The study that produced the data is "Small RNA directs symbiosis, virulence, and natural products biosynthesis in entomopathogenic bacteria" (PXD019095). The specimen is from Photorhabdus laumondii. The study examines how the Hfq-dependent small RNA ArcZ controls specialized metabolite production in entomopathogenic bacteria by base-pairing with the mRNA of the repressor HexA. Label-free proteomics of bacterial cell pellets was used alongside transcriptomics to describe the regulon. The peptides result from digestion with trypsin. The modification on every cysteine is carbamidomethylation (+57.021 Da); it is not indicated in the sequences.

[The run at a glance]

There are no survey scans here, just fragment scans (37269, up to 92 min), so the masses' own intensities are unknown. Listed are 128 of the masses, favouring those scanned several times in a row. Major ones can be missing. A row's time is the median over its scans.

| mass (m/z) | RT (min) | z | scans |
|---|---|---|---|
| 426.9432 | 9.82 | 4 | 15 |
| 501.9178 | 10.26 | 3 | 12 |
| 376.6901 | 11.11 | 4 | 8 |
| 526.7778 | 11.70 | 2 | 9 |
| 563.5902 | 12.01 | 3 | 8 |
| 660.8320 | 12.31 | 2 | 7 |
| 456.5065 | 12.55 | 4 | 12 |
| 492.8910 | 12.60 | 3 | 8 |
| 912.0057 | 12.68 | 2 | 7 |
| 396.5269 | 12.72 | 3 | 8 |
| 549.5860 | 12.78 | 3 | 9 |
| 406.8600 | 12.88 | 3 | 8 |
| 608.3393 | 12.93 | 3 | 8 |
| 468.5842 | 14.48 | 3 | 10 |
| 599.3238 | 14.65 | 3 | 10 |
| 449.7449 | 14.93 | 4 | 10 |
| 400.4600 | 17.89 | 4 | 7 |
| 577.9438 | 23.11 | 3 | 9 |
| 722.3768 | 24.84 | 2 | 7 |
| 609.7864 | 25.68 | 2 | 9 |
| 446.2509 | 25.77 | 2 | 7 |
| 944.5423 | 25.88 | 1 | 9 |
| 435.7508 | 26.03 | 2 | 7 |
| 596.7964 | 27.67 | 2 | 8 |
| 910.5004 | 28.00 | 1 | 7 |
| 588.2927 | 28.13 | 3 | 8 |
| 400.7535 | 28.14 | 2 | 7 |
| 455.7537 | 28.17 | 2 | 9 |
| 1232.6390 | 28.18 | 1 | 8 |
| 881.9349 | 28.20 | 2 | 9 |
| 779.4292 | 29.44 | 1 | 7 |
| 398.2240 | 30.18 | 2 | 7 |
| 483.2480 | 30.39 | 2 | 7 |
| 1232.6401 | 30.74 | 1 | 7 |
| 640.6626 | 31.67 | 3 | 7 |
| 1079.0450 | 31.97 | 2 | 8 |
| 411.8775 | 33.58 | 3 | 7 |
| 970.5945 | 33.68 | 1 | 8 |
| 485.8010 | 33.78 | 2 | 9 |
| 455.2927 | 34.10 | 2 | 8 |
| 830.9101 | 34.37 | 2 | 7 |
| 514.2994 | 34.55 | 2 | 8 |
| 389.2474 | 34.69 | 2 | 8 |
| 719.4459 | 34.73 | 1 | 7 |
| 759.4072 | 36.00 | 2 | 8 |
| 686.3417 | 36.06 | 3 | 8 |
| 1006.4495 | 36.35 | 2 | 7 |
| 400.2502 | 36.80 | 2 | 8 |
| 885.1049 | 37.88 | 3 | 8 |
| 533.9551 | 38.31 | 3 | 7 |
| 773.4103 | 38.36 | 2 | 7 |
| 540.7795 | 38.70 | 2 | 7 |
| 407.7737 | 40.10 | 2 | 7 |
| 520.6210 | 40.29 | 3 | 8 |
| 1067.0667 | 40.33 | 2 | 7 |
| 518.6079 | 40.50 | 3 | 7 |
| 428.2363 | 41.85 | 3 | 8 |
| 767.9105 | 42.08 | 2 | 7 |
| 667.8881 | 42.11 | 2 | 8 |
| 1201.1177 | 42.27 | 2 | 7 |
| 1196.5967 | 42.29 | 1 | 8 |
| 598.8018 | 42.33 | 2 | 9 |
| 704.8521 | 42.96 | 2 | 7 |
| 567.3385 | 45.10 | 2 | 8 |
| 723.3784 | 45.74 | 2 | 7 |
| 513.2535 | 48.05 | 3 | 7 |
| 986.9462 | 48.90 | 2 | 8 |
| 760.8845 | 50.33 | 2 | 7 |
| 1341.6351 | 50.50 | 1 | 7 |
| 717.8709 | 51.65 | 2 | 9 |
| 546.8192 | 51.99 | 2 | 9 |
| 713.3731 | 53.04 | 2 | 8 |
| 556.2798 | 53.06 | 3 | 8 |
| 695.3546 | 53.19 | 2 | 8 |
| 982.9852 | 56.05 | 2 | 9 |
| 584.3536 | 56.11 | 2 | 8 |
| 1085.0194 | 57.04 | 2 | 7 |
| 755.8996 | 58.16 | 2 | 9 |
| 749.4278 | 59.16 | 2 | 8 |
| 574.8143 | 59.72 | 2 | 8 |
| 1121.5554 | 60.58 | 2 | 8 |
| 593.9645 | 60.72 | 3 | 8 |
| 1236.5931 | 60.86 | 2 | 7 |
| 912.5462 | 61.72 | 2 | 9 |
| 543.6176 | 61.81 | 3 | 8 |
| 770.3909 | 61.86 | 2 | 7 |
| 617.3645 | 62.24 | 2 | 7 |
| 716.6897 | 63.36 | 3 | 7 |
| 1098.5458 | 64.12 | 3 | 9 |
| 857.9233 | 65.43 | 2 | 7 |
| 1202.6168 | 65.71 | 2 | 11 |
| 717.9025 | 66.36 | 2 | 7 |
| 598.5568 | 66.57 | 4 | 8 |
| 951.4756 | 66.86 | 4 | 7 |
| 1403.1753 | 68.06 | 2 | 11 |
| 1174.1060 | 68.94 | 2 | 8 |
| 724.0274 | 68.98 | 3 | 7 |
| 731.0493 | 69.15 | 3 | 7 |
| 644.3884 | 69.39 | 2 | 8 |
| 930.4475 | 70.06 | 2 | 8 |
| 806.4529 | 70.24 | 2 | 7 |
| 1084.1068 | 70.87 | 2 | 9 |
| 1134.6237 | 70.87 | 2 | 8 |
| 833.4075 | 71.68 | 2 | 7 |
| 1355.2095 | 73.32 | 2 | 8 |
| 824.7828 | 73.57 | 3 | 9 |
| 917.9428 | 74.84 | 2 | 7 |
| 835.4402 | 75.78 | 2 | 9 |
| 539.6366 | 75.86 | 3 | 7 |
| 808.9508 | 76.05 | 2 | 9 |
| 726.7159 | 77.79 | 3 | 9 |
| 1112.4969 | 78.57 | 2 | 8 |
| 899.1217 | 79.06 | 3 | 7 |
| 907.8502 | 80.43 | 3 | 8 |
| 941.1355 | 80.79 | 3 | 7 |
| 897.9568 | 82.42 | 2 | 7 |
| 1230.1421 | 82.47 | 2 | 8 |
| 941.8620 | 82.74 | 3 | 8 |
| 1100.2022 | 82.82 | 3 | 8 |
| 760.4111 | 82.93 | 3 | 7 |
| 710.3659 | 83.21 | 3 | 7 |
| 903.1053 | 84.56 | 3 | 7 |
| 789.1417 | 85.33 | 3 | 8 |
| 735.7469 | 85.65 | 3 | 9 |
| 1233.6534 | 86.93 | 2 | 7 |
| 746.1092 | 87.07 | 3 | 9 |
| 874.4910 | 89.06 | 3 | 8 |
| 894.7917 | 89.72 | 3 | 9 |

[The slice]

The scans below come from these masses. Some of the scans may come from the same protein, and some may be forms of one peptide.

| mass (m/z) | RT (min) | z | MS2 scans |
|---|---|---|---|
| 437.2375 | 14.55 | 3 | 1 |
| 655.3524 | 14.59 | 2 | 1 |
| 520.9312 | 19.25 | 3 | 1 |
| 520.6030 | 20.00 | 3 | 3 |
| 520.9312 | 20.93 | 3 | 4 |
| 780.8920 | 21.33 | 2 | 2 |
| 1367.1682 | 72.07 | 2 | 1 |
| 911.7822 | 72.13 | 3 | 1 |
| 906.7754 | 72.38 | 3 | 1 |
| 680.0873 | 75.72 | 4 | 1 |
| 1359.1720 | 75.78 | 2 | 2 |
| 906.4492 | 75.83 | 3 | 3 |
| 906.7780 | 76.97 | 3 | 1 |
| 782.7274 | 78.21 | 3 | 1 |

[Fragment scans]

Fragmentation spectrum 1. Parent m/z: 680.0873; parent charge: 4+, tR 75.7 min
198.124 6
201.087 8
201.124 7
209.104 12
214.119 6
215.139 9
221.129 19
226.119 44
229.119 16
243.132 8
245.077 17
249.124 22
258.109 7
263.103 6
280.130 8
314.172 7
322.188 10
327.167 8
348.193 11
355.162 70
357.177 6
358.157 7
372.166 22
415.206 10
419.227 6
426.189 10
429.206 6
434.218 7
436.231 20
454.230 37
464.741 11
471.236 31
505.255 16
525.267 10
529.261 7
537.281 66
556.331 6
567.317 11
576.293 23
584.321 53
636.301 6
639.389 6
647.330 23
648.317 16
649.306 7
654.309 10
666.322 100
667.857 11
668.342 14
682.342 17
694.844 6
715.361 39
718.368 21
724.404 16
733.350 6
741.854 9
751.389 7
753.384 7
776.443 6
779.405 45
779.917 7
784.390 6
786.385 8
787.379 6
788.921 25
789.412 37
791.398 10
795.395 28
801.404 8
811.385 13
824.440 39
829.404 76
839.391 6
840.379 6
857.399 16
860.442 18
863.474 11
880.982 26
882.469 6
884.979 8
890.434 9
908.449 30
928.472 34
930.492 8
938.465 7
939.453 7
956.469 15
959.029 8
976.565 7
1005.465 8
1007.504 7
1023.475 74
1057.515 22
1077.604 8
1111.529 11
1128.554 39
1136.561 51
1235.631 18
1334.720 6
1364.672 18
Fragment annotation: y2 +FR (322.188), y3 +N (436.231), y4 +T (537.281), y5 +E (666.322), y6 +L (779.405), y7 +E (908.449), y8 +D (1023.475), y9 +I (1136.561), y10 +V (1235.631), y11 +E (1364.672), y13 2+ +PQ (795.395), b2 +AH (209.104), b3 +Y (372.166), b4 +V (471.236), b5 +L (584.321), b6 +M (715.361), b7 +N (829.404), b7 2+ (415.206), b8 +V (928.472), b8 2+ (464.741), b9 +E (1057.515), b9 2+ (529.261), b10 +A (1128.554), b13 2+ +PQE (741.854), b14 2+ +V (791.398), y5-H2O (648.317), y7-H2O (890.434), y8-H2O (1005.465), y13-H2O 2+ (786.385), b10-NH3 (1111.529), b13-NH3 2+ (733.350), a5 (556.331), a7 (801.404), int PQ-CO (198.124), int EA (201.087), int VE-CO (201.124), int NV (214.119), int EL-CO (215.139), int PQ (226.119), int VE (229.119), int EL (243.132), int DE (245.077), int QE (258.109), int PQE (355.162), int QEV (357.177), int IDE (358.157), int PQEV (454.230), int PQEVI (567.317), int PQEVID (682.342)
Best candidate: AHYVLMNVEAPQEVIDELETNFR 0.99
From: Small ribosomal subunit protein bS6 (rpsF, Q7MYU7)
Looks chimeric with: TFVAVADLNTFAAAAAAVCR (3+, m/z 680.35): b2 (249.124), b3 (348.193), b4 (419.227), y3 (434.218), y4 (505.255), y5 (576.293), y6 (647.330), y7 (718.368), y8 (789.412), y9 (860.442), y10 (1007.504)

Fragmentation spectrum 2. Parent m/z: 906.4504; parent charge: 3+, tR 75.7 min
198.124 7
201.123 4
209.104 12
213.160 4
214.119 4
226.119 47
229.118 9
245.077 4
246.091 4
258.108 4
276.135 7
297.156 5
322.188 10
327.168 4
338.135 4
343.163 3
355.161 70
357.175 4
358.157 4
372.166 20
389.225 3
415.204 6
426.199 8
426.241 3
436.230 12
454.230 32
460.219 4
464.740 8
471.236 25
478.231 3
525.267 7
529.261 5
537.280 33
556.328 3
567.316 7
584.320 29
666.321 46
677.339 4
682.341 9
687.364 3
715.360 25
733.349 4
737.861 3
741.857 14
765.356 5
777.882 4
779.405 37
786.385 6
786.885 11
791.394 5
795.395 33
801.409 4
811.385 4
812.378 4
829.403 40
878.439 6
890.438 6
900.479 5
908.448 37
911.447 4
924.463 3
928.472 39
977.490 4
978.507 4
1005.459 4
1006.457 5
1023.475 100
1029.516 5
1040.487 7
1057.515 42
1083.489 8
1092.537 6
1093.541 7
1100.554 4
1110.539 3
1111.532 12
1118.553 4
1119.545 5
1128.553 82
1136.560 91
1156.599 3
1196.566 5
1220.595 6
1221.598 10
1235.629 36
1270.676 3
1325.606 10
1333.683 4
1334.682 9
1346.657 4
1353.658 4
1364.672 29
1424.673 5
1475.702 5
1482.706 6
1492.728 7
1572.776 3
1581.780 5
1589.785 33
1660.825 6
Same neutral mass as scan 1, in a different charge state and at about the same time. Recurring here: that scan's y5, y6, y7, y8, y9, y10, y11 and y13 2+.
Fragment annotation: y2 +FR (322.188), y3 +N (436.230), y4 +T (537.280), y5 +E (666.321), y6 +L (779.405), y7 +E (908.448), y8 +D (1023.475), y9 +I (1136.560), y10 +V (1235.629), y11 +E (1364.672), y12 +Q (1492.728), y13 +P (1589.785), y13 2+ (795.395), y14 +A (1660.825), b2 +AH (209.104), b3 +Y (372.166), b4 +V (471.236), b5 +L (584.320), b6 +M (715.360), b7 +N (829.403), b7 2+ (415.204), b8 +V (928.472), b8 2+ (464.740), b9 +E (1057.515), b9 2+ (529.261), b10 +A (1128.553), b12 +PQ (1353.658), b12 2+ (677.339), b13 +E (1482.706), b13 2+ (741.857), b14 +V (1581.780), b14 2+ (791.394), y7-H2O (890.438), y8-H2O (1005.459), y8-NH3 (1006.457), y9-H2O (1118.553), y11-H2O (1346.657), y12-NH3 (1475.702), y12-H2O 2+ (737.861), y13-H2O 2+ (786.385), y13-NH3 2+ (786.885), b7-H2O (811.385), b7-NH3 (812.378), b8-NH3 (911.447), b9-NH3 (1040.487), b10-H2O (1110.539), b10-NH3 (1111.532), b13-NH3 2+ (733.349), a5 (556.328), a6 (687.364), a7 (801.409), a8 (900.479), a9 (1029.516), a10 (1100.554), int PQ-CO (198.124), int VE-CO (201.123), int VL (213.160), int NV (214.119), int PQ (226.119), int VE (229.118), int DE (245.077), int MN (246.091), int QE (258.108), int APQ (297.156), int NVE (343.163), int PQE (355.161), int QEV (357.175), int IDE (358.157), int EAPQ (426.199), int PQEV (454.230), int PQEVI (567.316), int PQEVID (682.341), y9-H2O 13C (1119.545)
Best candidate: AHYVLMNVEAPQEVIDELETNFR 0.99
From: Small ribosomal subunit protein bS6 (rpsF, Q7MYU7)
Looks chimeric with: YGASVIQDVLSDLM[Oxidation]QR (2+, m/z 905.95): b5 (478.231), y6 (765.356), y7 (878.439), y9 (1092.537), y10 (1220.595), y11 (1333.683)

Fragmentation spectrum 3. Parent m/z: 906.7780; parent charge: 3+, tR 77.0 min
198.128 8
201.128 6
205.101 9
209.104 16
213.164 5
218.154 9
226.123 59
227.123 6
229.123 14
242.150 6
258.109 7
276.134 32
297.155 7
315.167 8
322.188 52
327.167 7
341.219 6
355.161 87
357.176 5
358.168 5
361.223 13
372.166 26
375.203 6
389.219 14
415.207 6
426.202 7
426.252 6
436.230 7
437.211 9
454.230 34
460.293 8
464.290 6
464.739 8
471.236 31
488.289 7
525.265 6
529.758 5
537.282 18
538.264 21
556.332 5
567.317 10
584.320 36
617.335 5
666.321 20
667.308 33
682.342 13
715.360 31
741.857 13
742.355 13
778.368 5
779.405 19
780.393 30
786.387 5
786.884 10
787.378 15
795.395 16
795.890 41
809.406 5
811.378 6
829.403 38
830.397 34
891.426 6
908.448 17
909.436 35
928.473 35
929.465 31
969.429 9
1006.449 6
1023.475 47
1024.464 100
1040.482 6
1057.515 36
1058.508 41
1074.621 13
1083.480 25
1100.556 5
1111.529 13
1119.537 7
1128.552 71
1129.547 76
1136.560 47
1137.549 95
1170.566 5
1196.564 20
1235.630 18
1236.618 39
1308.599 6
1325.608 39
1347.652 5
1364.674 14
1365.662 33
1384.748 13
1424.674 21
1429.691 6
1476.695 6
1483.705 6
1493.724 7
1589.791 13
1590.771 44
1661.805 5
Against scan 2, the neutral mass is about 0.98 Da heavier. Shared peaks include that scan's b7, b7 2+, b8, b8 2+, b9, b10, b13 2+ and y2. Shifted by that mass: scan 2's y3 to 437.211, y4 to 538.264, y5 to 667.308, y6 to 780.393, y7 to 909.436.
Fragment annotation: y2 +FR (322.188), y3 +N[Deamidated] (437.211), y4 +T (538.264), y5 +E (667.308), y6 +L (780.393), y7 +E (909.436), y8 +D (1024.464), y9 +I (1137.549), y10 +V (1236.618), y11 +E (1365.662), y12 +Q (1493.724), y13 +P (1590.771), y13 2+ (795.890), y14 +A (1661.805), b2 +AH (209.104), b3 +Y (372.166), b4 +V (471.236), b5 +L (584.320), b6 +M (715.360), b7 +N (829.403), b7 2+ (415.207), b8 +V (928.473), b8 2+ (464.739), b9 +E (1057.515), b10 +A (1128.552), b13 2+ +PQE (741.857), y7-H2O (891.426), y8-H2O (1006.449), y9-H2O (1119.537), y11-H2O (1347.652), y12-NH3 (1476.695), y13-H2O 2+ (786.884), y13-NH3 2+ (787.378), b9-NH3 (1040.482), b10-NH3 (1111.529), a5 (556.332), a10 (1100.556), int PQ-CO (198.128), int VE-CO (201.128), int VL (213.164), int PQ (226.123), int VE (229.123), int QE (258.109), int APQ (297.155), int PQE (355.161), int QEV (357.176), int IDE (358.168), int EAPQ (426.202), int PQEV (454.230), int PQEVI (567.317), int PQEVID (682.342), int PQ 13C (227.123), b13 2+ 13C (742.355), b7 13C (830.397), b8 13C (929.465), b9 13C (1058.508), b10 13C (1129.547)
Best candidate: AHYVLMNVEAPQEVIDELETN[Deamidated]FR 0.85 or AHYVLMNVEAPQ[Deamidated]EVIDELETNFR 0.05
Same sequence; the site is what is uncertain.
From: Small ribosomal subunit protein bS6 (rpsF, Q7MYU7)

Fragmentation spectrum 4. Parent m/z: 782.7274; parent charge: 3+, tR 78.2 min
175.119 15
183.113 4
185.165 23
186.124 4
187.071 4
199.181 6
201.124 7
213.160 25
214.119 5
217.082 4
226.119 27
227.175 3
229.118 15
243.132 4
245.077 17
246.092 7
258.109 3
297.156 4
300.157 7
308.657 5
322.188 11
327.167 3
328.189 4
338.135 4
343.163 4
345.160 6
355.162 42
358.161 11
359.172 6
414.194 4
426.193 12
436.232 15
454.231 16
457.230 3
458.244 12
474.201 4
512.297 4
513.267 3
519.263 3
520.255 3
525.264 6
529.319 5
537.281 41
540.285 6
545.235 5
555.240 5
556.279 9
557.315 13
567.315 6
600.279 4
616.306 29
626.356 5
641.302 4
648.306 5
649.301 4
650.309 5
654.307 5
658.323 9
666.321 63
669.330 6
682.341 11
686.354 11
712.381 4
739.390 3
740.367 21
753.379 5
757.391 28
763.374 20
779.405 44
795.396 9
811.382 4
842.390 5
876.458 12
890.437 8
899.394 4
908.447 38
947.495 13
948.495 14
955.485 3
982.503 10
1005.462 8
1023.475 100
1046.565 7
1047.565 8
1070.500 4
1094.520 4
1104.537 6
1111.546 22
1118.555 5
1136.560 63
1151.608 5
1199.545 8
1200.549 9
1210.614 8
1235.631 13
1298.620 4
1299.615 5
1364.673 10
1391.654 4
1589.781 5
Against scan 1, this peptide measures about 371.16 Da lighter. The peaks in common include that scan's y5, y6, y7, y8, y9, y10, y11 and y13 2+. Shifted by that mass: scan 1's b5 to 213.160 (b2 here), b7 to 458.244 (b4 here), b8 to 557.315 (b5 here), b9 to 686.354 (b6 here), b10 to 757.391 (b7 here).
Fragment annotation: y1 +R (175.119), y2 +F (322.188), y3 +N (436.232), y4 +T (537.281), y5 +E (666.321), y6 +L (779.405), y7 +E (908.447), y8 +D (1023.475), y9 +I (1136.560), y10 +V (1235.631), y11 +E (1364.673), y13 +PQ (1589.781), y13 2+ (795.396), b2 +VL (213.160), b4 +MN (458.244), b5 +V (557.315), b6 +E (686.354), b7 +A (757.391), b9 +PQ (982.503), b10 +E (1111.546), b11 +V (1210.614), y4-H2O (519.263), y4-NH3 (520.255), y5-H2O (648.306), y5-NH3 (649.301), y7-H2O (890.437), y8-H2O (1005.462), y9-H2O (1118.555), b5-NH3 (540.285), b6-NH3 (669.330), b7-NH3 (740.367), b10-NH3 (1094.520), a2 (185.165), a5 (529.319), int NV-CO (186.124), int VE-CO (201.124), int NV (214.119), int DE-CO (217.082), int PQ (226.119), int VE (229.118), int EL (243.132), int DE (245.077), int MN (246.092), int QE (258.109), int APQ (297.156), int VEA (300.157), int VID (328.189), int NVE (343.163), int MNV (345.160), int PQE (355.162), int IDE (358.161), int LMN (359.172), int NVEA (414.194), int EAPQ (426.193), int PQEV (454.231), int EVID (457.230), int MNVE (474.201), int PQEVI (567.315), int PQEVID (682.341)
Best candidate: VLMNVEAPQEVIDELETNFR 0.99
From: Small ribosomal subunit protein bS6 (rpsF, Q7MYU7)

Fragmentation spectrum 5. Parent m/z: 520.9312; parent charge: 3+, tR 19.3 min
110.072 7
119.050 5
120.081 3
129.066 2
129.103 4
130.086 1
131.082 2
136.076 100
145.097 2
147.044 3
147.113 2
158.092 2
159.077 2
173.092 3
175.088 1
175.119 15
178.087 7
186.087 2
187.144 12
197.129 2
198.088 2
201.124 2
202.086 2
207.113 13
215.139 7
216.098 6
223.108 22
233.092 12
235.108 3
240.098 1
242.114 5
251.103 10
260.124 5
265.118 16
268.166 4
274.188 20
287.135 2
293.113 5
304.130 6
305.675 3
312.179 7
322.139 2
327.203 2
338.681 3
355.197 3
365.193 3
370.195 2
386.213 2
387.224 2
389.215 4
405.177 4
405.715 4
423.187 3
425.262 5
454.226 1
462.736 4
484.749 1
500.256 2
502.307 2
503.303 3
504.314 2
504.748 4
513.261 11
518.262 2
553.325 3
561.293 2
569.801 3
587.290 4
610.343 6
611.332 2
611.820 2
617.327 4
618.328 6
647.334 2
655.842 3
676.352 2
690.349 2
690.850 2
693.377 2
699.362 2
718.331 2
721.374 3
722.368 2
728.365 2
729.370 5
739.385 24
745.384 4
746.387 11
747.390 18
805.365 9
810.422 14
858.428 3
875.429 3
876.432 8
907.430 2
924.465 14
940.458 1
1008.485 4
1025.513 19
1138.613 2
Fragment annotation: y1 +R (175.119), y2 +H (312.179), y3 +I (425.262), y4 +Q (553.325), y5 +G (610.343), y5 2+ (305.675), y6 +Q[Deamidated] (739.385), y6 2+ (370.195), y7 +A (810.422), y7 2+ (405.715), y8 +N (924.465), y8 2+ (462.736), y9 +T (1025.513), y9 2+ (513.261), y10 2+ +I (569.801), y12 2+ +AT (655.842), y13 2+ +S (699.362), b2 +YS (251.103), b3 +A (322.139), b4 +T (423.187), y1-NH3 (158.092), y8-NH3 (907.430), y8-NH3 2+ (454.226), y9-NH3 2+ (504.748), y10-NH3 2+ (561.293), y12-NH3 2+ (647.334), y13-H2O 2+ (690.349), y13-NH3 2+ (690.850), b2-H2O (233.092), b3-H2O (304.130), b4-H2O (405.177), b5-H2O (518.262), a2 (223.108), int SA-CO (131.082), int AT-CO (145.097), int SA (159.077), int AT (173.092), int NA (186.087), int TI-CO (187.144), int TI-H2O (197.129), int TN-H2O (198.088), int TI (215.139), int TN (216.098), int SAT-H2O (242.114), int SAT (260.124), int TNA (287.135), int ATIT (387.224), immonium H (110.072), immonium Y (136.076)
Best candidate: YSATITNAQ[Deamidated]GQIHR 0.95 or YSATITNAQGQ[Deamidated]IHR 0.05
Same sequence; the site is what is uncertain.
From: Small ribosomal subunit protein bS6 (rpsF, Q7MYU7)

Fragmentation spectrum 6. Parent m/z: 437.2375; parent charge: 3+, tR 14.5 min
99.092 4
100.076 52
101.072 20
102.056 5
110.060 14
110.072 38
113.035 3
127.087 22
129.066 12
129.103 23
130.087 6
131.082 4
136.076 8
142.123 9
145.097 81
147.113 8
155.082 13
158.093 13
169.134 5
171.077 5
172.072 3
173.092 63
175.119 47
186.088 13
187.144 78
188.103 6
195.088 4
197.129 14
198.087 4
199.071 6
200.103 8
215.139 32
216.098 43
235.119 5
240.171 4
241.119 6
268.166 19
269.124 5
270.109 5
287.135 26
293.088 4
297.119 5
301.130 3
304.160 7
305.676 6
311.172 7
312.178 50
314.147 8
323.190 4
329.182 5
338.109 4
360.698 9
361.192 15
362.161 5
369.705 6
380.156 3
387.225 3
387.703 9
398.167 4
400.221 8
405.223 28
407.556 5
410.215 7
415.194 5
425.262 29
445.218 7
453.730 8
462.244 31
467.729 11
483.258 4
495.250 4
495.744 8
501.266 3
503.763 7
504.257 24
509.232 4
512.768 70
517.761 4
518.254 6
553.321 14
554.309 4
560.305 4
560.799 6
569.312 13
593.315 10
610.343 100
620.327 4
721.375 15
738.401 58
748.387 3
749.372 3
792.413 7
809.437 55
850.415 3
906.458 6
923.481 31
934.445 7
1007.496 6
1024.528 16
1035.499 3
Against scan 5, the neutral mass is about 251.08 Da lighter. Recurring here: scan 5's y1, y2, y3, y4, y5 and y5 2+.
Fragment annotation: y1 +R (175.119), y2 +H (312.178), y3 +I (425.262), y4 +Q (553.321), y5 +G (610.343), y5 2+ (305.676), y6 +Q (738.401), y6 2+ (369.705), y7 +A (809.437), y7 2+ (405.223), y8 +N (923.481), y8 2+ (462.244), y9 +T (1024.528), y9 2+ (512.768), y10 2+ +I (569.312), b2 +AT (173.092), b4 +IT (387.225), b5 +N (501.266), y1-NH3 (158.093), y5-NH3 (593.315), y6-NH3 (721.375), y6-NH3 2+ (361.192), y7-NH3 (792.413), y8-NH3 (906.458), y8-NH3 2+ (453.730), y9-NH3 (1007.496), y9-H2O 2+ (503.763), y9-NH3 2+ (504.257), y10-H2O 2+ (560.305), y10-NH3 2+ (560.799), b2-H2O (155.082), b3-H2O (268.166), b5-H2O (483.258), a2 (145.097), int NA (186.088), int TI-CO (187.144), int TN-CO (188.103), int TI-H2O (197.129), int TN-H2O (198.087), int AQ (200.103), int TI (215.139), int TN (216.098), int TNA-H2O (269.124), int TNA (287.135), int ITN-H2O (311.172), int NAQ (314.147), int ITN (329.182), int ITNA (400.221), int TNAQ (415.194), immonium Q (101.072), immonium H (110.072)
Best candidate: ATITNAQGQIHR 0.99
From: Small ribosomal subunit protein bS6 (rpsF, Q7MYU7)

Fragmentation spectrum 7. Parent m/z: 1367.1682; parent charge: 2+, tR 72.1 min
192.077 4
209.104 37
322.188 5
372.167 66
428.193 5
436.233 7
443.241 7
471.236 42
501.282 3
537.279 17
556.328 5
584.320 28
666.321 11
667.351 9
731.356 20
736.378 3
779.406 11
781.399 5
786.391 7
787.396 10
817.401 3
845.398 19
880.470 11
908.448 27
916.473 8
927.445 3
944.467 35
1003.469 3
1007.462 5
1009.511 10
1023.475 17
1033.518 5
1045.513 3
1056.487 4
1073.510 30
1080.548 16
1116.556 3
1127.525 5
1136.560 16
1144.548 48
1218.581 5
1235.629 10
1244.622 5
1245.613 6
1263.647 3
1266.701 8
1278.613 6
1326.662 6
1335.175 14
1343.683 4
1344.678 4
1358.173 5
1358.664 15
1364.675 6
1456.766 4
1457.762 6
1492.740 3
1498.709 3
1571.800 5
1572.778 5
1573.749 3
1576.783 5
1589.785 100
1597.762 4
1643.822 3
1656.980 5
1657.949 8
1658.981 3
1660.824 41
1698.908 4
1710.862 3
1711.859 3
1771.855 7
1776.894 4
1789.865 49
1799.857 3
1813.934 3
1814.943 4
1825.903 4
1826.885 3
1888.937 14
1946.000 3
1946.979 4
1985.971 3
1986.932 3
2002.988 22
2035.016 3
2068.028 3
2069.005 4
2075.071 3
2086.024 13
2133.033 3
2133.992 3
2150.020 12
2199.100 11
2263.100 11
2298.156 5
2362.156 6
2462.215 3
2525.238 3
Compared with scan 2, the neutral mass is about 15.99 Da heavier. Shared peaks include scan 2's y7, y8, y9, y10, y11, y12, y13 and y14. Shifted by that mass: scan 2's b6 to 731.356, b7 to 845.398, b8 to 944.467, b9 to 1073.510, b10 to 1144.548.
Fragment annotation: y2 +FR (322.188), y3 +N (436.233), y4 +T (537.279), y5 +E (666.321), y6 +L (779.406), y7 +E (908.448), y8 +D (1023.475), y9 +I (1136.560), y10 +V (1235.629), y11 +E (1364.675), y12 +Q (1492.740), y13 +P (1589.785), y14 +A (1660.824), y15 +E (1789.865), y16 +V (1888.937), y17 +N (2002.988), y18 +M[Oxidation] (2150.020), y19 +L (2263.100), y20 +V (2362.156), y21 +Y (2525.238), b2 +AH (209.104), b3 +Y (372.167), b4 +V (471.236), b5 +L (584.320), b6 +M[Oxidation] (731.356), b7 +N (845.398), b8 +V (944.467), b9 +E (1073.510), b10 +A (1144.548), b13 +PQE (1498.709), b14 +V (1597.762), b15 +I (1710.862), y13-H2O 2+ (786.391), y15-H2O (1771.855), y18-CH4SO (2086.024), y19-CH4SO (2199.100), y20-CH4SO (2298.156), b6-CH4SO (667.351), b7-CH4SO (781.399), b8-CH4SO (880.470), b8-NH3 (927.445), b9-CH4SO (1009.511), b9-NH3 (1056.487), b10-CH4SO (1080.548), b10-NH3 (1127.525), b19-CH4SO (2133.033), a4 (443.241), a5 (556.328), a7 (817.401), a8 (916.473), a9 (1045.513), a10 (1116.556), p-CH4SO 2+ (1335.175), p-NH3 2+ (1358.664), b15 13C (1711.859)
Best candidate: AHYVLM[Oxidation]NVEAPQEVIDELETNFR 0.99
From: Small ribosomal subunit protein bS6 (rpsF, Q7MYU7)

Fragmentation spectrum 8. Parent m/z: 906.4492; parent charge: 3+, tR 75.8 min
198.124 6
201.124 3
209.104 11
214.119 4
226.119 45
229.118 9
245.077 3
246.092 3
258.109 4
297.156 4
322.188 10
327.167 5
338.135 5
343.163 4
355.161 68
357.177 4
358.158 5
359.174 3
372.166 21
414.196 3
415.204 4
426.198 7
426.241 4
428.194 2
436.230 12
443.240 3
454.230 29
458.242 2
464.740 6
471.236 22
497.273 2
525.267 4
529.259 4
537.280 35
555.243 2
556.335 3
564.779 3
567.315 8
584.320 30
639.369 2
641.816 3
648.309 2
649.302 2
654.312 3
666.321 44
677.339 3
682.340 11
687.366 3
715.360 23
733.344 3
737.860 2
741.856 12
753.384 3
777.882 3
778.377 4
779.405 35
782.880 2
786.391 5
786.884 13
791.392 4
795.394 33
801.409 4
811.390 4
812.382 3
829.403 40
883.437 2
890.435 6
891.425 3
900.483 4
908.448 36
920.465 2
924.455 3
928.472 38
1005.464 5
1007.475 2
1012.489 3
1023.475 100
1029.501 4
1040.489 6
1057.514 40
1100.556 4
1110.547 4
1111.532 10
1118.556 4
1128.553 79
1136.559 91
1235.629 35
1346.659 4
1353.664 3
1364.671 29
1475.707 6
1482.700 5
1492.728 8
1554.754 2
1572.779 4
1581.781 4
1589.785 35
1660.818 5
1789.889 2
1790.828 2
Same precursor as scan 2 and at about the same time. Recurring here: scan 2's y8, y9, y10, y11, y12, y13, y13 2+ and y14.
Fragment annotation: y2 +FR (322.188), y3 +N (436.230), y4 +T (537.280), y5 +E (666.321), y6 +L (779.405), y7 +E (908.448), y8 +D (1023.475), y9 +I (1136.559), y10 +V (1235.629), y11 +E (1364.671), y12 +Q (1492.728), y13 +P (1589.785), y13 2+ (795.394), y14 +A (1660.818), b2 +AH (209.104), b3 +Y (372.166), b4 +V (471.236), b5 +L (584.320), b6 +M (715.360), b7 +N (829.403), b7 2+ (415.204), b8 +V (928.472), b8 2+ (464.740), b9 +E (1057.514), b9 2+ (529.259), b10 +A (1128.553), b10 2+ (564.779), b12 +PQ (1353.664), b12 2+ (677.339), b13 +E (1482.700), b13 2+ (741.856), b14 +V (1581.781), b14 2+ (791.392), y5-H2O (648.309), y7-H2O (890.435), y7-NH3 (891.425), y8-H2O (1005.464), y9-H2O (1118.556), y11-H2O (1346.659), y12-NH3 (1475.707), y12-H2O 2+ (737.860), y13-H2O 2+ (786.391), y13-NH3 2+ (786.884), b7-H2O (811.390), b7-NH3 (812.382), b9-NH3 (1040.489), b10-H2O (1110.547), b10-NH3 (1111.532), b13-NH3 2+ (733.344), b14-NH3 2+ (782.880), a4 (443.240), a6 (687.366), a7 (801.409), a8 (900.483), a10 (1100.556), int PQ-CO (198.124), int VE-CO (201.124), int NV (214.119), int PQ (226.119), int VE (229.118), int DE (245.077), int MN (246.092), int QE (258.109), int APQ (297.156), int NVE (343.163), int PQE (355.161), int QEV (357.177), int IDE (358.158), int LMN (359.174), int NVEA (414.196), int EAPQ (426.198), int PQEV (454.230), int VLMN (458.242), int PQEVI (567.315), int PQEVID (682.340)
Best candidate: AHYVLMNVEAPQEVIDELETNFR 0.99
From: Small ribosomal subunit protein bS6 (rpsF, Q7MYU7)

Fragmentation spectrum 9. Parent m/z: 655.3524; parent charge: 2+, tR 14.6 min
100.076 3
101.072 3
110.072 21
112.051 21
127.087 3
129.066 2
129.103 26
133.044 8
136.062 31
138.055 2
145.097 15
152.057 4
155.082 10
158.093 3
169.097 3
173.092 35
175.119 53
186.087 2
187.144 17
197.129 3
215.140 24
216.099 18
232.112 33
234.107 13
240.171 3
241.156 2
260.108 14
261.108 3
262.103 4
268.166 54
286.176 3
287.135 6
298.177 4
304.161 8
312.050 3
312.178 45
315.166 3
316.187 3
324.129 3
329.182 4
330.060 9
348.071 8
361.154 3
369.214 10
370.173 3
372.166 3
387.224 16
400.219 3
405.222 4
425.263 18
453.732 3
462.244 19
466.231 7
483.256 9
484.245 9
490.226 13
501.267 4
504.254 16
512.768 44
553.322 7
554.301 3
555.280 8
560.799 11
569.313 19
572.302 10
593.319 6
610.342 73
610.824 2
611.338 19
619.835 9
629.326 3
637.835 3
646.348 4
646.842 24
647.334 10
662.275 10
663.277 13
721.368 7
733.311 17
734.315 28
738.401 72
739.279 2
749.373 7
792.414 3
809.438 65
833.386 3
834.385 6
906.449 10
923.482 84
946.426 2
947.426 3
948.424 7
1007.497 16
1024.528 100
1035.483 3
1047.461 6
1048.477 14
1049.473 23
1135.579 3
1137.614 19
The same neutral mass as scan 6, in a different charge state and at about the same time. The peaks in common include scan 6's y6, y7, y7 2+, y8, y8 2+, y9, y9 2+ and y10 2+.
Fragment annotation: y1 +R (175.119), y2 +H (312.178), y3 +I (425.263), y4 +Q (553.322), y5 +G (610.342), y6 +Q (738.401), y7 +A (809.438), y7 2+ (405.222), y8 +N (923.482), y8 2+ (462.244), y9 +T (1024.528), y9 2+ (512.768), y10 +I (1137.614), y10 2+ (569.313), y11 2+ +T (619.835), b2 +AT (173.092), b3 +I (286.176), b4 +T (387.224), b5 +N (501.267), b6 +A (572.302), b11 (1135.579), y1-NH3 (158.093), y5-NH3 (593.319), y6-NH3 (721.368), y7-NH3 (792.414), y8-NH3 (906.449), y8-NH3 2+ (453.732), y9-NH3 (1007.497), y9-NH3 2+ (504.254), y10-NH3 2+ (560.799), y11-H2O 2+ (610.824), b2-H2O (155.082), b3-H2O (268.166), b4-H2O (369.214), b5-H2O (483.256), b5-NH3 (484.245), b6-NH3 (555.280), a2 (145.097), p-H2O 2+ (646.348), p-NH3 2+ (646.842), int NA (186.087), int TI-CO (187.144), int TI-H2O (197.129), int TI (215.140), int TN (216.099), int TNA (287.135), int TIT-H2O (298.177), int TIT (316.187), int ITN (329.182), int ITNA (400.219), immonium Q (101.072), immonium H (110.072), y5 13C (611.338), p-NH3 2+ 13C (647.334)
Best candidate: ATITNAQGQIHR 0.99
From: Small ribosomal subunit protein bS6 (rpsF, Q7MYU7)

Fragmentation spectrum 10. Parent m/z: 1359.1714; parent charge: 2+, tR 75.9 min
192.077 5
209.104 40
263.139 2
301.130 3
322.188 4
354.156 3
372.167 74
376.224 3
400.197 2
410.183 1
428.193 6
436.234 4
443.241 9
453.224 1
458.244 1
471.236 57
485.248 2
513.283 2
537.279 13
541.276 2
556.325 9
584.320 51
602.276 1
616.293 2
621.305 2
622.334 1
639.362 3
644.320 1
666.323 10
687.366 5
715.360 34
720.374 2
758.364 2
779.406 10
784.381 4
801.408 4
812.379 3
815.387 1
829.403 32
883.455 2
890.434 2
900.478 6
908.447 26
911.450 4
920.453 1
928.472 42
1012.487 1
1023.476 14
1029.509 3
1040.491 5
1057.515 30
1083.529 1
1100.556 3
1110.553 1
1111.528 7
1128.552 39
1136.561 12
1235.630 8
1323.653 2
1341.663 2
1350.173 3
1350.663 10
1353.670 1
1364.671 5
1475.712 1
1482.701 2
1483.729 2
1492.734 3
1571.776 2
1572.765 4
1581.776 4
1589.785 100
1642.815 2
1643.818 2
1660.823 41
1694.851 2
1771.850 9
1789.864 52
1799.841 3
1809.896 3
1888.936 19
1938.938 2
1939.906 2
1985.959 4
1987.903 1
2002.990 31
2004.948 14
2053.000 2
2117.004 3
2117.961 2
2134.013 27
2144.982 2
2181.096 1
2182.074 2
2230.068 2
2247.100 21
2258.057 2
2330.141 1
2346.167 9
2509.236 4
The same neutral mass as scan 2, at another charge and at about the same time. The peaks in common include scan 2's y7, y8, y9, y10, y11, y12, y13 and y14.
Fragment annotation: y2 +FR (322.188), y3 +N (436.234), y4 +T (537.279), y5 +E (666.323), y6 +L (779.406), y7 +E (908.447), y8 +D (1023.476), y9 +I (1136.561), y10 +V (1235.630), y11 +E (1364.671), y12 +Q (1492.734), y13 +P (1589.785), y14 +A (1660.823), y15 +E (1789.864), y16 +V (1888.936), y17 +N (2002.990), y18 +M (2134.013), y19 +L (2247.100), y20 +V (2346.167), y21 +Y (2509.236), y22 2+ +H (1323.653), b2 +AH (209.104), b3 +Y (372.167), b4 +V (471.236), b5 +L (584.320), b6 +M (715.360), b7 +N (829.403), b8 +V (928.472), b9 +E (1057.515), b10 +A (1128.552), b12 +PQ (1353.670), b13 +E (1482.701), b14 +V (1581.776), b15 +I (1694.851), b16 +D (1809.896), b17 +E (1938.938), y7-H2O (890.434), y12-NH3 (1475.712), y13-H2O (1571.776), y13-NH3 (1572.765), y14-H2O (1642.815), y15-H2O (1771.850), y17-NH3 (1985.959), y18-NH3 (2117.004), y19-NH3 (2230.068), b3-H2O (354.156), b4-H2O (453.224), b7-NH3 (812.379), b8-NH3 (911.450), b9-NH3 (1040.491), b10-NH3 (1111.528), a4 (443.241), a5 (556.325), a6 (687.366), a7 (801.408), a8 (900.478), a9 (1029.509), a10 (1100.556), p-H2O 2+ (1350.173), p-NH3 2+ (1350.663), int YV (263.139), int HY (301.130), int YVL (376.224), int HYV (400.197), int VLMN (458.244), int HYVL (513.283), b13 13C (1483.729), y14-H2O 13C (1643.818)
Best candidate: AHYVLMNVEAPQEVIDELETNFR 0.99
From: Small ribosomal subunit protein bS6 (rpsF, Q7MYU7)

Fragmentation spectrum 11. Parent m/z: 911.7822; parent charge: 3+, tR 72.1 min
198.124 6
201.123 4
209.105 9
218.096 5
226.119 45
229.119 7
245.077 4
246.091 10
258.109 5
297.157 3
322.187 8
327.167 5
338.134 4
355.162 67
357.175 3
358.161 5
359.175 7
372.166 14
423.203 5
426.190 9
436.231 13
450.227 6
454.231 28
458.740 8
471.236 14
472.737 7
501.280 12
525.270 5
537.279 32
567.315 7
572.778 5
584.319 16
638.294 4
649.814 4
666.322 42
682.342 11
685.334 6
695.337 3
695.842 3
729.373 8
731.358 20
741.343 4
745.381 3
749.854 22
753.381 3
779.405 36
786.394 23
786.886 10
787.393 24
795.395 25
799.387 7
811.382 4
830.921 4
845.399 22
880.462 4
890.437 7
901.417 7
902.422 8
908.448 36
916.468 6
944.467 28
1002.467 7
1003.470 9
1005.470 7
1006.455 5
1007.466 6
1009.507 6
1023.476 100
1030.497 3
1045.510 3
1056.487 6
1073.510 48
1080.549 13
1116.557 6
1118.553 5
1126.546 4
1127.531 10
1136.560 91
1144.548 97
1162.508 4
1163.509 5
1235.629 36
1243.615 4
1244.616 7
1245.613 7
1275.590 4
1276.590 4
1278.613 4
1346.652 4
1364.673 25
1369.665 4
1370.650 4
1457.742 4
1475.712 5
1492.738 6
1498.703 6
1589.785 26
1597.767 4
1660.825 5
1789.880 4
Same neutral mass as scan 7, at another charge and at about the same time. The peaks in common include scan 7's y8, y9, y10, y11, y12, y13, y14 and y15.
Fragment annotation: y2 +FR (322.187), y3 +N (436.231), y4 +T (537.279), y5 +E (666.322), y6 +L (779.405), y7 +E (908.448), y8 +D (1023.476), y9 +I (1136.560), y10 +V (1235.629), y11 +E (1364.673), y12 +Q (1492.738), y13 +P (1589.785), y13 2+ (795.395), y14 +A (1660.825), y14 2+ (830.921), y15 +E (1789.880), b2 +AH (209.105), b3 +Y (372.166), b4 +V (471.236), b5 +L (584.319), b6 +M[Oxidation] (731.358), b7 +N (845.399), b7 2+ (423.203), b8 +V (944.467), b8 2+ (472.737), b9 +E (1073.510), b10 +A (1144.548), b10 2+ (572.778), b12 +PQ (1369.665), b12 2+ (685.334), b13 +E (1498.703), b13 2+ (749.854), b14 +V (1597.767), b14 2+ (799.387), y7-H2O (890.437), y8-H2O (1005.470), y8-NH3 (1006.455), y9-H2O (1118.553), y11-H2O (1346.652), y12-NH3 (1475.712), y13-H2O 2+ (786.394), y13-NH3 2+ (786.886), b6-H2O 2+ (357.175), b8-CH4SO (880.462), b9-CH4SO (1009.507), b9-NH3 (1056.487), b10-CH4SO (1080.549), b10-H2O (1126.546), b10-NH3 (1127.531), b13-NH3 2+ (741.343), a8 (916.468), a9 (1045.510), a10 (1116.557), int PQ-CO (198.124), int VE-CO (201.123), int PQ (226.119), int VE (229.119), int DE (245.077), int QE (258.109), int APQ (297.157), int PQE (355.162), int IDE (358.161), int PQEV (454.231), int PQEVI (567.315), int PQEVID (682.342), y8-NH3 13C (1007.466), b12 13C (1370.650)
Best candidate: AHYVLM[Oxidation]NVEAPQEVIDELETNFR 0.99
From: Small ribosomal subunit protein bS6 (rpsF, Q7MYU7)
Looks chimeric with: NMITGAAQMDGAILVVAATDGPMPQTR (3+, m/z 910.45): b2 (246.091), b3 (359.175), y4 (501.280), y6 (729.373), y8 (901.417), y9 (1002.467), y12 (1243.615)

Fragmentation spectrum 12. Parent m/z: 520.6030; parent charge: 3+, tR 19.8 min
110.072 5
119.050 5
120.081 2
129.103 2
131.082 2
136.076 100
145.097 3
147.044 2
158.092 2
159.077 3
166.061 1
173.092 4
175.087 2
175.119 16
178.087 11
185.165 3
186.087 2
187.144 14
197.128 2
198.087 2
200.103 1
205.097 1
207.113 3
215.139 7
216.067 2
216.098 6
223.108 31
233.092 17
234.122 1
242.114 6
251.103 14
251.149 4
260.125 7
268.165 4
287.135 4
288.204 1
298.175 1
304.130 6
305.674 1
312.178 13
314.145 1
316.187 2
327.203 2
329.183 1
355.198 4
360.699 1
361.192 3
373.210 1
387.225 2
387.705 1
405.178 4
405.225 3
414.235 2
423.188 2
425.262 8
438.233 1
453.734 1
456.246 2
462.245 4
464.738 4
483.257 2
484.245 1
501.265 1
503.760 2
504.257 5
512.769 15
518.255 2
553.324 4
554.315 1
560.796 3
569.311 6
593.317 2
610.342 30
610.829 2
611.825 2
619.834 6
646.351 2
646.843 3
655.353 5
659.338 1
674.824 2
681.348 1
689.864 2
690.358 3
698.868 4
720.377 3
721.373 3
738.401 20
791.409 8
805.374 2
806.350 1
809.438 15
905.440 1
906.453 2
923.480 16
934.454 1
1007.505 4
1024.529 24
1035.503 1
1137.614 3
Relative to scan 5, this peptide measures about 0.98 Da lighter. Shared peaks include scan 5's b2, b4, y1, y2, y3, y4, y5 and y5 2+. Shifted by that mass, divided by the ion's charge: scan 5's y6 to 738.401, y7 to 809.438, y7 2+ to 405.225, y8 to 923.480, y8 2+ to 462.245.
Fragment annotation: y1 +R (175.119), y2 +H (312.178), y3 +I (425.262), y4 +Q (553.324), y5 +G (610.342), y5 2+ (305.674), y6 +Q (738.401), y7 +A (809.438), y7 2+ (405.225), y8 +N (923.480), y8 2+ (462.245), y9 +T (1024.529), y9 2+ (512.769), y10 +I (1137.614), y10 2+ (569.311), y11 2+ +T (619.834), y12 2+ +A (655.353), y13 2+ +S (698.868), b2 +YS (251.103), b4 +AT (423.188), y1-NH3 (158.092), y5-NH3 (593.317), y6-NH3 (721.373), y6-NH3 2+ (361.192), y8-NH3 (906.453), y8-NH3 2+ (453.734), y9-H2O 2+ (503.760), y9-NH3 2+ (504.257), y10-NH3 2+ (560.796), y11-H2O 2+ (610.829), y12-H2O 2+ (646.351), y12-NH3 2+ (646.843), y13-H2O 2+ (689.864), y13-NH3 2+ (690.358), b2-H2O (233.092), b3-H2O (304.130), b4-H2O (405.178), b8-NH3 (805.374), a2 (223.108), int SA-CO (131.082), int AT-CO (145.097), int SA (159.077), int AT (173.092), int NA (186.087), int TI-CO (187.144), int TI-H2O (197.128), int TN-H2O (198.087), int AQ (200.103), int TI (215.139), int TN (216.098), int SAT-H2O (242.114), int IH (251.149), int SAT (260.125), int TNA (287.135), int TIT-H2O (298.175), int NAQ (314.145), int TIT (316.187), int ITN (329.183), int SATI (373.210), int ATIT (387.225), immonium H (110.072), immonium Y (136.076)
Best candidate: YSATITNAQGQIHR 0.99
From: Small ribosomal subunit protein bS6 (rpsF, Q7MYU7)

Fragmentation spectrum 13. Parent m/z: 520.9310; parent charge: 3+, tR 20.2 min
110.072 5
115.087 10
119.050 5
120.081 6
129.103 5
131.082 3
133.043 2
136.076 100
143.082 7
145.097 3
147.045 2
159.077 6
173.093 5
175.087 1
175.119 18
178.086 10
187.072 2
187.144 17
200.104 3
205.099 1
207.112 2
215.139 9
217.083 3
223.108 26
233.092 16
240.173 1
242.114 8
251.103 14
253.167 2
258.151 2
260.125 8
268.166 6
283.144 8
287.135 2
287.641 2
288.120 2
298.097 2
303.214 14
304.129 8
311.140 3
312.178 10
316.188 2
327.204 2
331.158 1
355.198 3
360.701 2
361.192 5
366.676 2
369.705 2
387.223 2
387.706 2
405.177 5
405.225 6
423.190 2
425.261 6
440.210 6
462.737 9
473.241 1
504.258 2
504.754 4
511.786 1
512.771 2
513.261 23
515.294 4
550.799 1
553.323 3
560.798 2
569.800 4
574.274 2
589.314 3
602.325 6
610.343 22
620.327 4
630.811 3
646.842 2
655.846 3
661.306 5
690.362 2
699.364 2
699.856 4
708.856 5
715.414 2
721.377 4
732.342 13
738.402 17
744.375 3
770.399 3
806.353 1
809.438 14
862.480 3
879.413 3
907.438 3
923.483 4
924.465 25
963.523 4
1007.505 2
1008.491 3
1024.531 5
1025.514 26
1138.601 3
Same precursor as scan 5. A modification may sit on another residue here, which would move the fragments between the two sites. Recurring here: that scan's y5, y8, y8 2+, y9, y9 2+, y10 2+, y12 2+ and y13 2+.
Fragment annotation: y1 +R (175.119), y2 +H (312.178), y3 +I (425.261), y4 +Q (553.323), y5 +G (610.343), y6 +Q (738.402), y6 2+ (369.705), y7 +A (809.438), y7 2+ (405.225), y8 +N[Deamidated] (924.465), y8 2+ (462.737), y9 +T (1025.514), y9 2+ (513.261), y10 +I (1138.601), y10 2+ (569.800), y11 2+ +T (620.327), y12 2+ +A (655.846), y13 2+ +S (699.364), b2 +YS (251.103), b4 +AT (423.190), y6-NH3 (721.377), y6-NH3 2+ (361.192), y8-NH3 (907.438), y9-H2O (1007.505), y9-H2O 2+ (504.258), y10-H2O 2+ (560.798), y12-H2O 2+ (646.842), y13-H2O 2+ (690.362), b2-H2O (233.092), b3-H2O (304.129), b4-H2O (405.177), b8-NH3 (806.353), a2 (223.108), int SA-CO (131.082), int AT-CO (145.097), int SA (159.077), int AT (173.093), int N[Deamidated]A (187.072), int TI-CO (187.144), int AQ (200.104), int TI (215.139), int TN[Deamidated] (217.083), int SAT-H2O (242.114), int SAT (260.125), int TN[Deamidated]A (288.120), int TIT (316.188), int ATIT (387.223), immonium H (110.072), immonium Y (136.076), y9-H2O 13C (1008.491)
Best candidate: YSATITN[Deamidated]AQGQIHR 0.99
From: Small ribosomal subunit protein bS6 (rpsF, Q7MYU7)

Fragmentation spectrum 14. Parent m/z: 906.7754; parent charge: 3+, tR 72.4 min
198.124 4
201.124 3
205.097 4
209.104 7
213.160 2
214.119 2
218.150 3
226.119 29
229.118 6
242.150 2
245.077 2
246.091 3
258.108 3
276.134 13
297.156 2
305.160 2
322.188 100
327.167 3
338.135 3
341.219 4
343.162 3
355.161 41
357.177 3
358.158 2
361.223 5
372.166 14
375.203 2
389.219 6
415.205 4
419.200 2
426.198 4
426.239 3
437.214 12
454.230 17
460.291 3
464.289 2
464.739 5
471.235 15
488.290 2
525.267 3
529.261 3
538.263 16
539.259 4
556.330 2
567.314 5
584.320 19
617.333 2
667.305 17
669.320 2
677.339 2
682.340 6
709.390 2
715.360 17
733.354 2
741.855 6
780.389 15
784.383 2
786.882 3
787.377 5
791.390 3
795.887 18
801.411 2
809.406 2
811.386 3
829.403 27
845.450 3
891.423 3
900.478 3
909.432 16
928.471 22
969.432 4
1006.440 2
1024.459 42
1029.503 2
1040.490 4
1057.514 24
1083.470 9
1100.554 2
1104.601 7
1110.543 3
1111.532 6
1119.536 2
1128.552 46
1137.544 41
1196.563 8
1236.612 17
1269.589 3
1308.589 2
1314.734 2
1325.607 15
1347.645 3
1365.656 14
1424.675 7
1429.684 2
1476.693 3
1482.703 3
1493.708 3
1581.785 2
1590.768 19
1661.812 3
Same precursor as scan 3, but 5 min earlier. Shared peaks include scan 3's y8, y9, y10, y11, y12, y13, y13 2+ and y14.
Fragment annotation: y2 +FR (322.188), y3 +N[Deamidated] (437.214), y4 +T (538.263), y5 +E (667.305), y6 +L (780.389), y7 +E (909.432), y8 +D (1024.459), y9 +I (1137.544), y10 +V (1236.612), y11 +E (1365.656), y12 +Q (1493.708), y13 +P (1590.768), y13 2+ (795.887), y14 +A (1661.812), b2 +AH (209.104), b3 +Y (372.166), b4 +V (471.235), b5 +L (584.320), b6 +M (715.360), b7 +N (829.403), b7 2+ (415.205), b8 +V (928.471), b8 2+ (464.739), b9 +E (1057.514), b9 2+ (529.261), b10 +A (1128.552), b12 2+ +PQ (677.339), b13 +E (1482.703), b13 2+ (741.855), b14 +V (1581.785), b14 2+ (791.390), y2-NH3 (305.160), y3-H2O (419.200), y7-H2O (891.423), y8-H2O (1006.440), y9-H2O (1119.536), y11-H2O (1347.645), y12-NH3 (1476.693), y13-H2O 2+ (786.882), y13-NH3 2+ (787.377), b7-H2O (811.386), b9-NH3 (1040.490), b10-H2O (1110.543), b10-NH3 (1111.532), a5 (556.330), a7 (801.411), a8 (900.478), a10 (1100.554), int PQ-CO (198.124), int VE-CO (201.124), int VL (213.160), int NV (214.119), int PQ (226.119), int VE (229.118), int DE (245.077), int MN (246.091), int QE (258.108), int APQ (297.156), int NVE (343.162), int PQE (355.161), int QEV (357.177), int IDE (358.158), int EAPQ (426.198), int PQEV (454.230), int PQEVI (567.314), int PQEVID (682.340), y4 13C (539.259)
Best candidate: AHYVLMNVEAPQEVIDELETN[Deamidated]FR 0.99
From: Small ribosomal subunit protein bS6 (rpsF, Q7MYU7)

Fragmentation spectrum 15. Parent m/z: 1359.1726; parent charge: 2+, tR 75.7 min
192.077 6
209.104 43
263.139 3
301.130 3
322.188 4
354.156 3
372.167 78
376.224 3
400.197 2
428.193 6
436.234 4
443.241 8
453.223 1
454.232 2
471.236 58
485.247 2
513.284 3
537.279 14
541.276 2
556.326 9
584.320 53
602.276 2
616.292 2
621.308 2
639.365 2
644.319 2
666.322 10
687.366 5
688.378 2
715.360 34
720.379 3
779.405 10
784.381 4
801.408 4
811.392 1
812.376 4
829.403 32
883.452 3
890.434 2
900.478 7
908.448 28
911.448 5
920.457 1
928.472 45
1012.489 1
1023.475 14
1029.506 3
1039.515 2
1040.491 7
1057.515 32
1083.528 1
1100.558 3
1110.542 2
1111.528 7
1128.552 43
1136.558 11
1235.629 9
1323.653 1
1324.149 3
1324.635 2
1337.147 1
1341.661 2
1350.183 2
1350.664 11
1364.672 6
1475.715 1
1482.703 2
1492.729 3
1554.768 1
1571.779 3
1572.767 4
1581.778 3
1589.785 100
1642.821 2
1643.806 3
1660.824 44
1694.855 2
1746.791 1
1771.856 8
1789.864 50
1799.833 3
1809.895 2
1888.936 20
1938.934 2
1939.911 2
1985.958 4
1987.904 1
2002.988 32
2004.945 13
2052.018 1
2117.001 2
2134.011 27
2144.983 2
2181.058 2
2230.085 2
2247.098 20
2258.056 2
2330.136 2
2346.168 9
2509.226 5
Same neutral mass as scan 2, in a different charge state and at about the same time. The peaks in common include scan 2's y7, y8, y9, y10, y11, y12, y13 and y14.
Fragment annotation: y2 +FR (322.188), y3 +N (436.234), y4 +T (537.279), y5 +E (666.322), y6 +L (779.405), y7 +E (908.448), y8 +D (1023.475), y9 +I (1136.558), y10 +V (1235.629), y11 +E (1364.672), y12 +Q (1492.729), y13 +P (1589.785), y14 +A (1660.824), y15 +E (1789.864), y16 +V (1888.936), y17 +N (2002.988), y18 +M (2134.011), y19 +L (2247.098), y20 +V (2346.168), y21 +Y (2509.226), y22 2+ +H (1323.653), b2 +AH (209.104), b3 +Y (372.167), b4 +V (471.236), b5 +L (584.320), b6 +M (715.360), b7 +N (829.403), b8 +V (928.472), b9 +E (1057.515), b10 +A (1128.552), b13 +PQE (1482.703), b14 +V (1581.778), b15 +I (1694.855), b16 +D (1809.895), b17 +E (1938.934), b18 +L (2052.018), b19 +E (2181.058), y7-H2O (890.434), y12-NH3 (1475.715), y13-H2O (1571.779), y13-NH3 (1572.767), y14-H2O (1642.821), y14-NH3 (1643.806), y15-H2O (1771.856), y17-NH3 (1985.958), y18-NH3 (2117.001), y19-NH3 (2230.085), b3-H2O (354.156), b4-H2O (453.223), b7-H2O (811.392), b7-NH3 (812.376), b8-NH3 (911.448), b9-NH3 (1040.491), b10-H2O (1110.542), b10-NH3 (1111.528), a4 (443.241), a5 (556.326), a6 (687.366), a7 (801.408), a8 (900.478), a9 (1029.506), a10 (1100.558), p-NH3 2+ (1350.664), int YV (263.139), int HY (301.130), int YVL (376.224), int HYV (400.197), int PQEV (454.232), int HYVL (513.284), a6 13C (688.378), y22 2+ 13C (1324.149), y22 2+ 13C2 (1324.635), b17 13C (1939.911)
Best candidate: AHYVLMNVEAPQEVIDELETNFR 0.99
From: Small ribosomal subunit protein bS6 (rpsF, Q7MYU7)

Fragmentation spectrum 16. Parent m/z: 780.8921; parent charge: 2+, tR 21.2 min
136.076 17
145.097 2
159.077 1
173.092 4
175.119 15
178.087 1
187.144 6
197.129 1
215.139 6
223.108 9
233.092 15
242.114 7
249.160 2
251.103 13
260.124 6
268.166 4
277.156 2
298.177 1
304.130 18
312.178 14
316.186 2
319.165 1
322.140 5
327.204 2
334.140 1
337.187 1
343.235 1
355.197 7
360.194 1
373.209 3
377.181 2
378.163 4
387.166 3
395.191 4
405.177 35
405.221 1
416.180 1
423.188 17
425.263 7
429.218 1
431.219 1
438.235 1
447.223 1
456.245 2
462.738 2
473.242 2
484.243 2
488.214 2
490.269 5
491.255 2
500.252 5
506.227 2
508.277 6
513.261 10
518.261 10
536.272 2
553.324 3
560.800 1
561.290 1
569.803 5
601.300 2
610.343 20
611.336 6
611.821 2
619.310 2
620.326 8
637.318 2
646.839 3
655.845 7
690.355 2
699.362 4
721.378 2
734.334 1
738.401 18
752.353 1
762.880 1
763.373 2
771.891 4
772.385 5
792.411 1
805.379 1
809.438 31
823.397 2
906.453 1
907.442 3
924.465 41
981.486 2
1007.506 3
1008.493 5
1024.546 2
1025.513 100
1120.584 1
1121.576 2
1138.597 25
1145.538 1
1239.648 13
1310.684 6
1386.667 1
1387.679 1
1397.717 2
The same neutral mass as scan 13, at another charge. Shared peaks include scan 13's y8 2+, y9, y9 2+, y10, y10 2+, y11 2+, y12 2+ and y13 2+.
Fragment annotation: y1 +R (175.119), y2 +H (312.178), y3 +I (425.263), y4 +Q (553.324), y5 +G (610.343), y6 +Q (738.401), y7 +A (809.438), y7 2+ (405.221), y8 +N[Deamidated] (924.465), y8 2+ (462.738), y9 +T (1025.513), y9 2+ (513.261), y10 +I (1138.597), y10 2+ (569.803), y11 +T (1239.648), y11 2+ (620.326), y12 +A (1310.684), y12 2+ (655.845), y13 +S (1397.717), y13 2+ (699.362), b2 +YS (251.103), b3 +A (322.140), b4 +T (423.188), b5 +I (536.272), b6 +T (637.318), b7 +N[Deamidated] (752.353), b13 (1386.667), y6-NH3 (721.378), y7-NH3 (792.411), y8-NH3 (907.442), y9-H2O (1007.506), y10-H2O (1120.584), y10-NH3 (1121.576), y10-H2O 2+ (560.800), y10-NH3 2+ (561.290), y12-H2O 2+ (646.839), y13-H2O 2+ (690.355), b2-H2O (233.092), b3-H2O (304.130), b4-H2O (405.177), b5-H2O (518.261), b6-H2O (619.310), b7-H2O (734.334), b8-H2O (805.379), a2 (223.108), a4 (395.191), a5 (508.277), p-H2O 2+ (771.891), p-NH3 2+ (772.385), int AT-CO (145.097), int SA (159.077), int AT (173.092), int TI-CO (187.144), int TI-H2O (197.129), int TI (215.139), int SAT-H2O (242.114), int SAT (260.124), int TIT-H2O (298.177), int TIT (316.186), int SATI (373.209), int TN[Deamidated]AQ (416.180), int TITN[Deamidated] (431.219), immonium Y (136.076), y5 13C (611.336), b13 13C (1387.679)
Best candidate: YSATITN[Deamidated]AQGQIHR 0.99
From: Small ribosomal subunit protein bS6 (rpsF, Q7MYU7)

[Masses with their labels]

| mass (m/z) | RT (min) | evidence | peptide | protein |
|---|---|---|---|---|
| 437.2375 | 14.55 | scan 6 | ATITNAQGQIHR | rpsF |
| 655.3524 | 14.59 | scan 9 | ATITNAQGQIHR | rpsF |
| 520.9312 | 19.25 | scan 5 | YSATITNAQ[Deamidated]GQIHR (site uncertain) | rpsF |
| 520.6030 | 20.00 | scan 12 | YSATITNAQGQIHR | rpsF |
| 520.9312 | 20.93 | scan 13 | YSATITN[Deamidated]AQGQIHR | rpsF |
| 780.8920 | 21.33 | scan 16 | YSATITN[Deamidated]AQGQIHR | rpsF |
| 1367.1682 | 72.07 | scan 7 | AHYVLM[Oxidation]NVEAPQEVIDELETNFR | rpsF |
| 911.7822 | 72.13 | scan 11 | AHYVLM[Oxidation]NVEAPQEVIDELETNFR | rpsF |
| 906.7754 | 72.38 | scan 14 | AHYVLMNVEAPQEVIDELETN[Deamidated]FR | rpsF |
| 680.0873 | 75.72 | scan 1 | AHYVLMNVEAPQEVIDELETNFR | rpsF |
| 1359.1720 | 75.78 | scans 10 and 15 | AHYVLMNVEAPQEVIDELETNFR | rpsF |
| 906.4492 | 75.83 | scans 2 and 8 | AHYVLMNVEAPQEVIDELETNFR | rpsF |
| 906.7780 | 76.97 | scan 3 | AHYVLMNVEAPQEVIDELETN[Deamidated]FR (site uncertain) | rpsF |
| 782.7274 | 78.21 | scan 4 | VLMNVEAPQEVIDELETNFR | rpsF |

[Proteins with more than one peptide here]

- Scans 1, 2, 3, 4, 5, 6, 7, 8, 9, 10, 11, 12, 13, 14, 15 and 16: 4 peptides of Small ribosomal subunit protein bS6 (rpsF, Q7MYU7). These scans cover residues 25-38 and 57-79 of its 131 residues.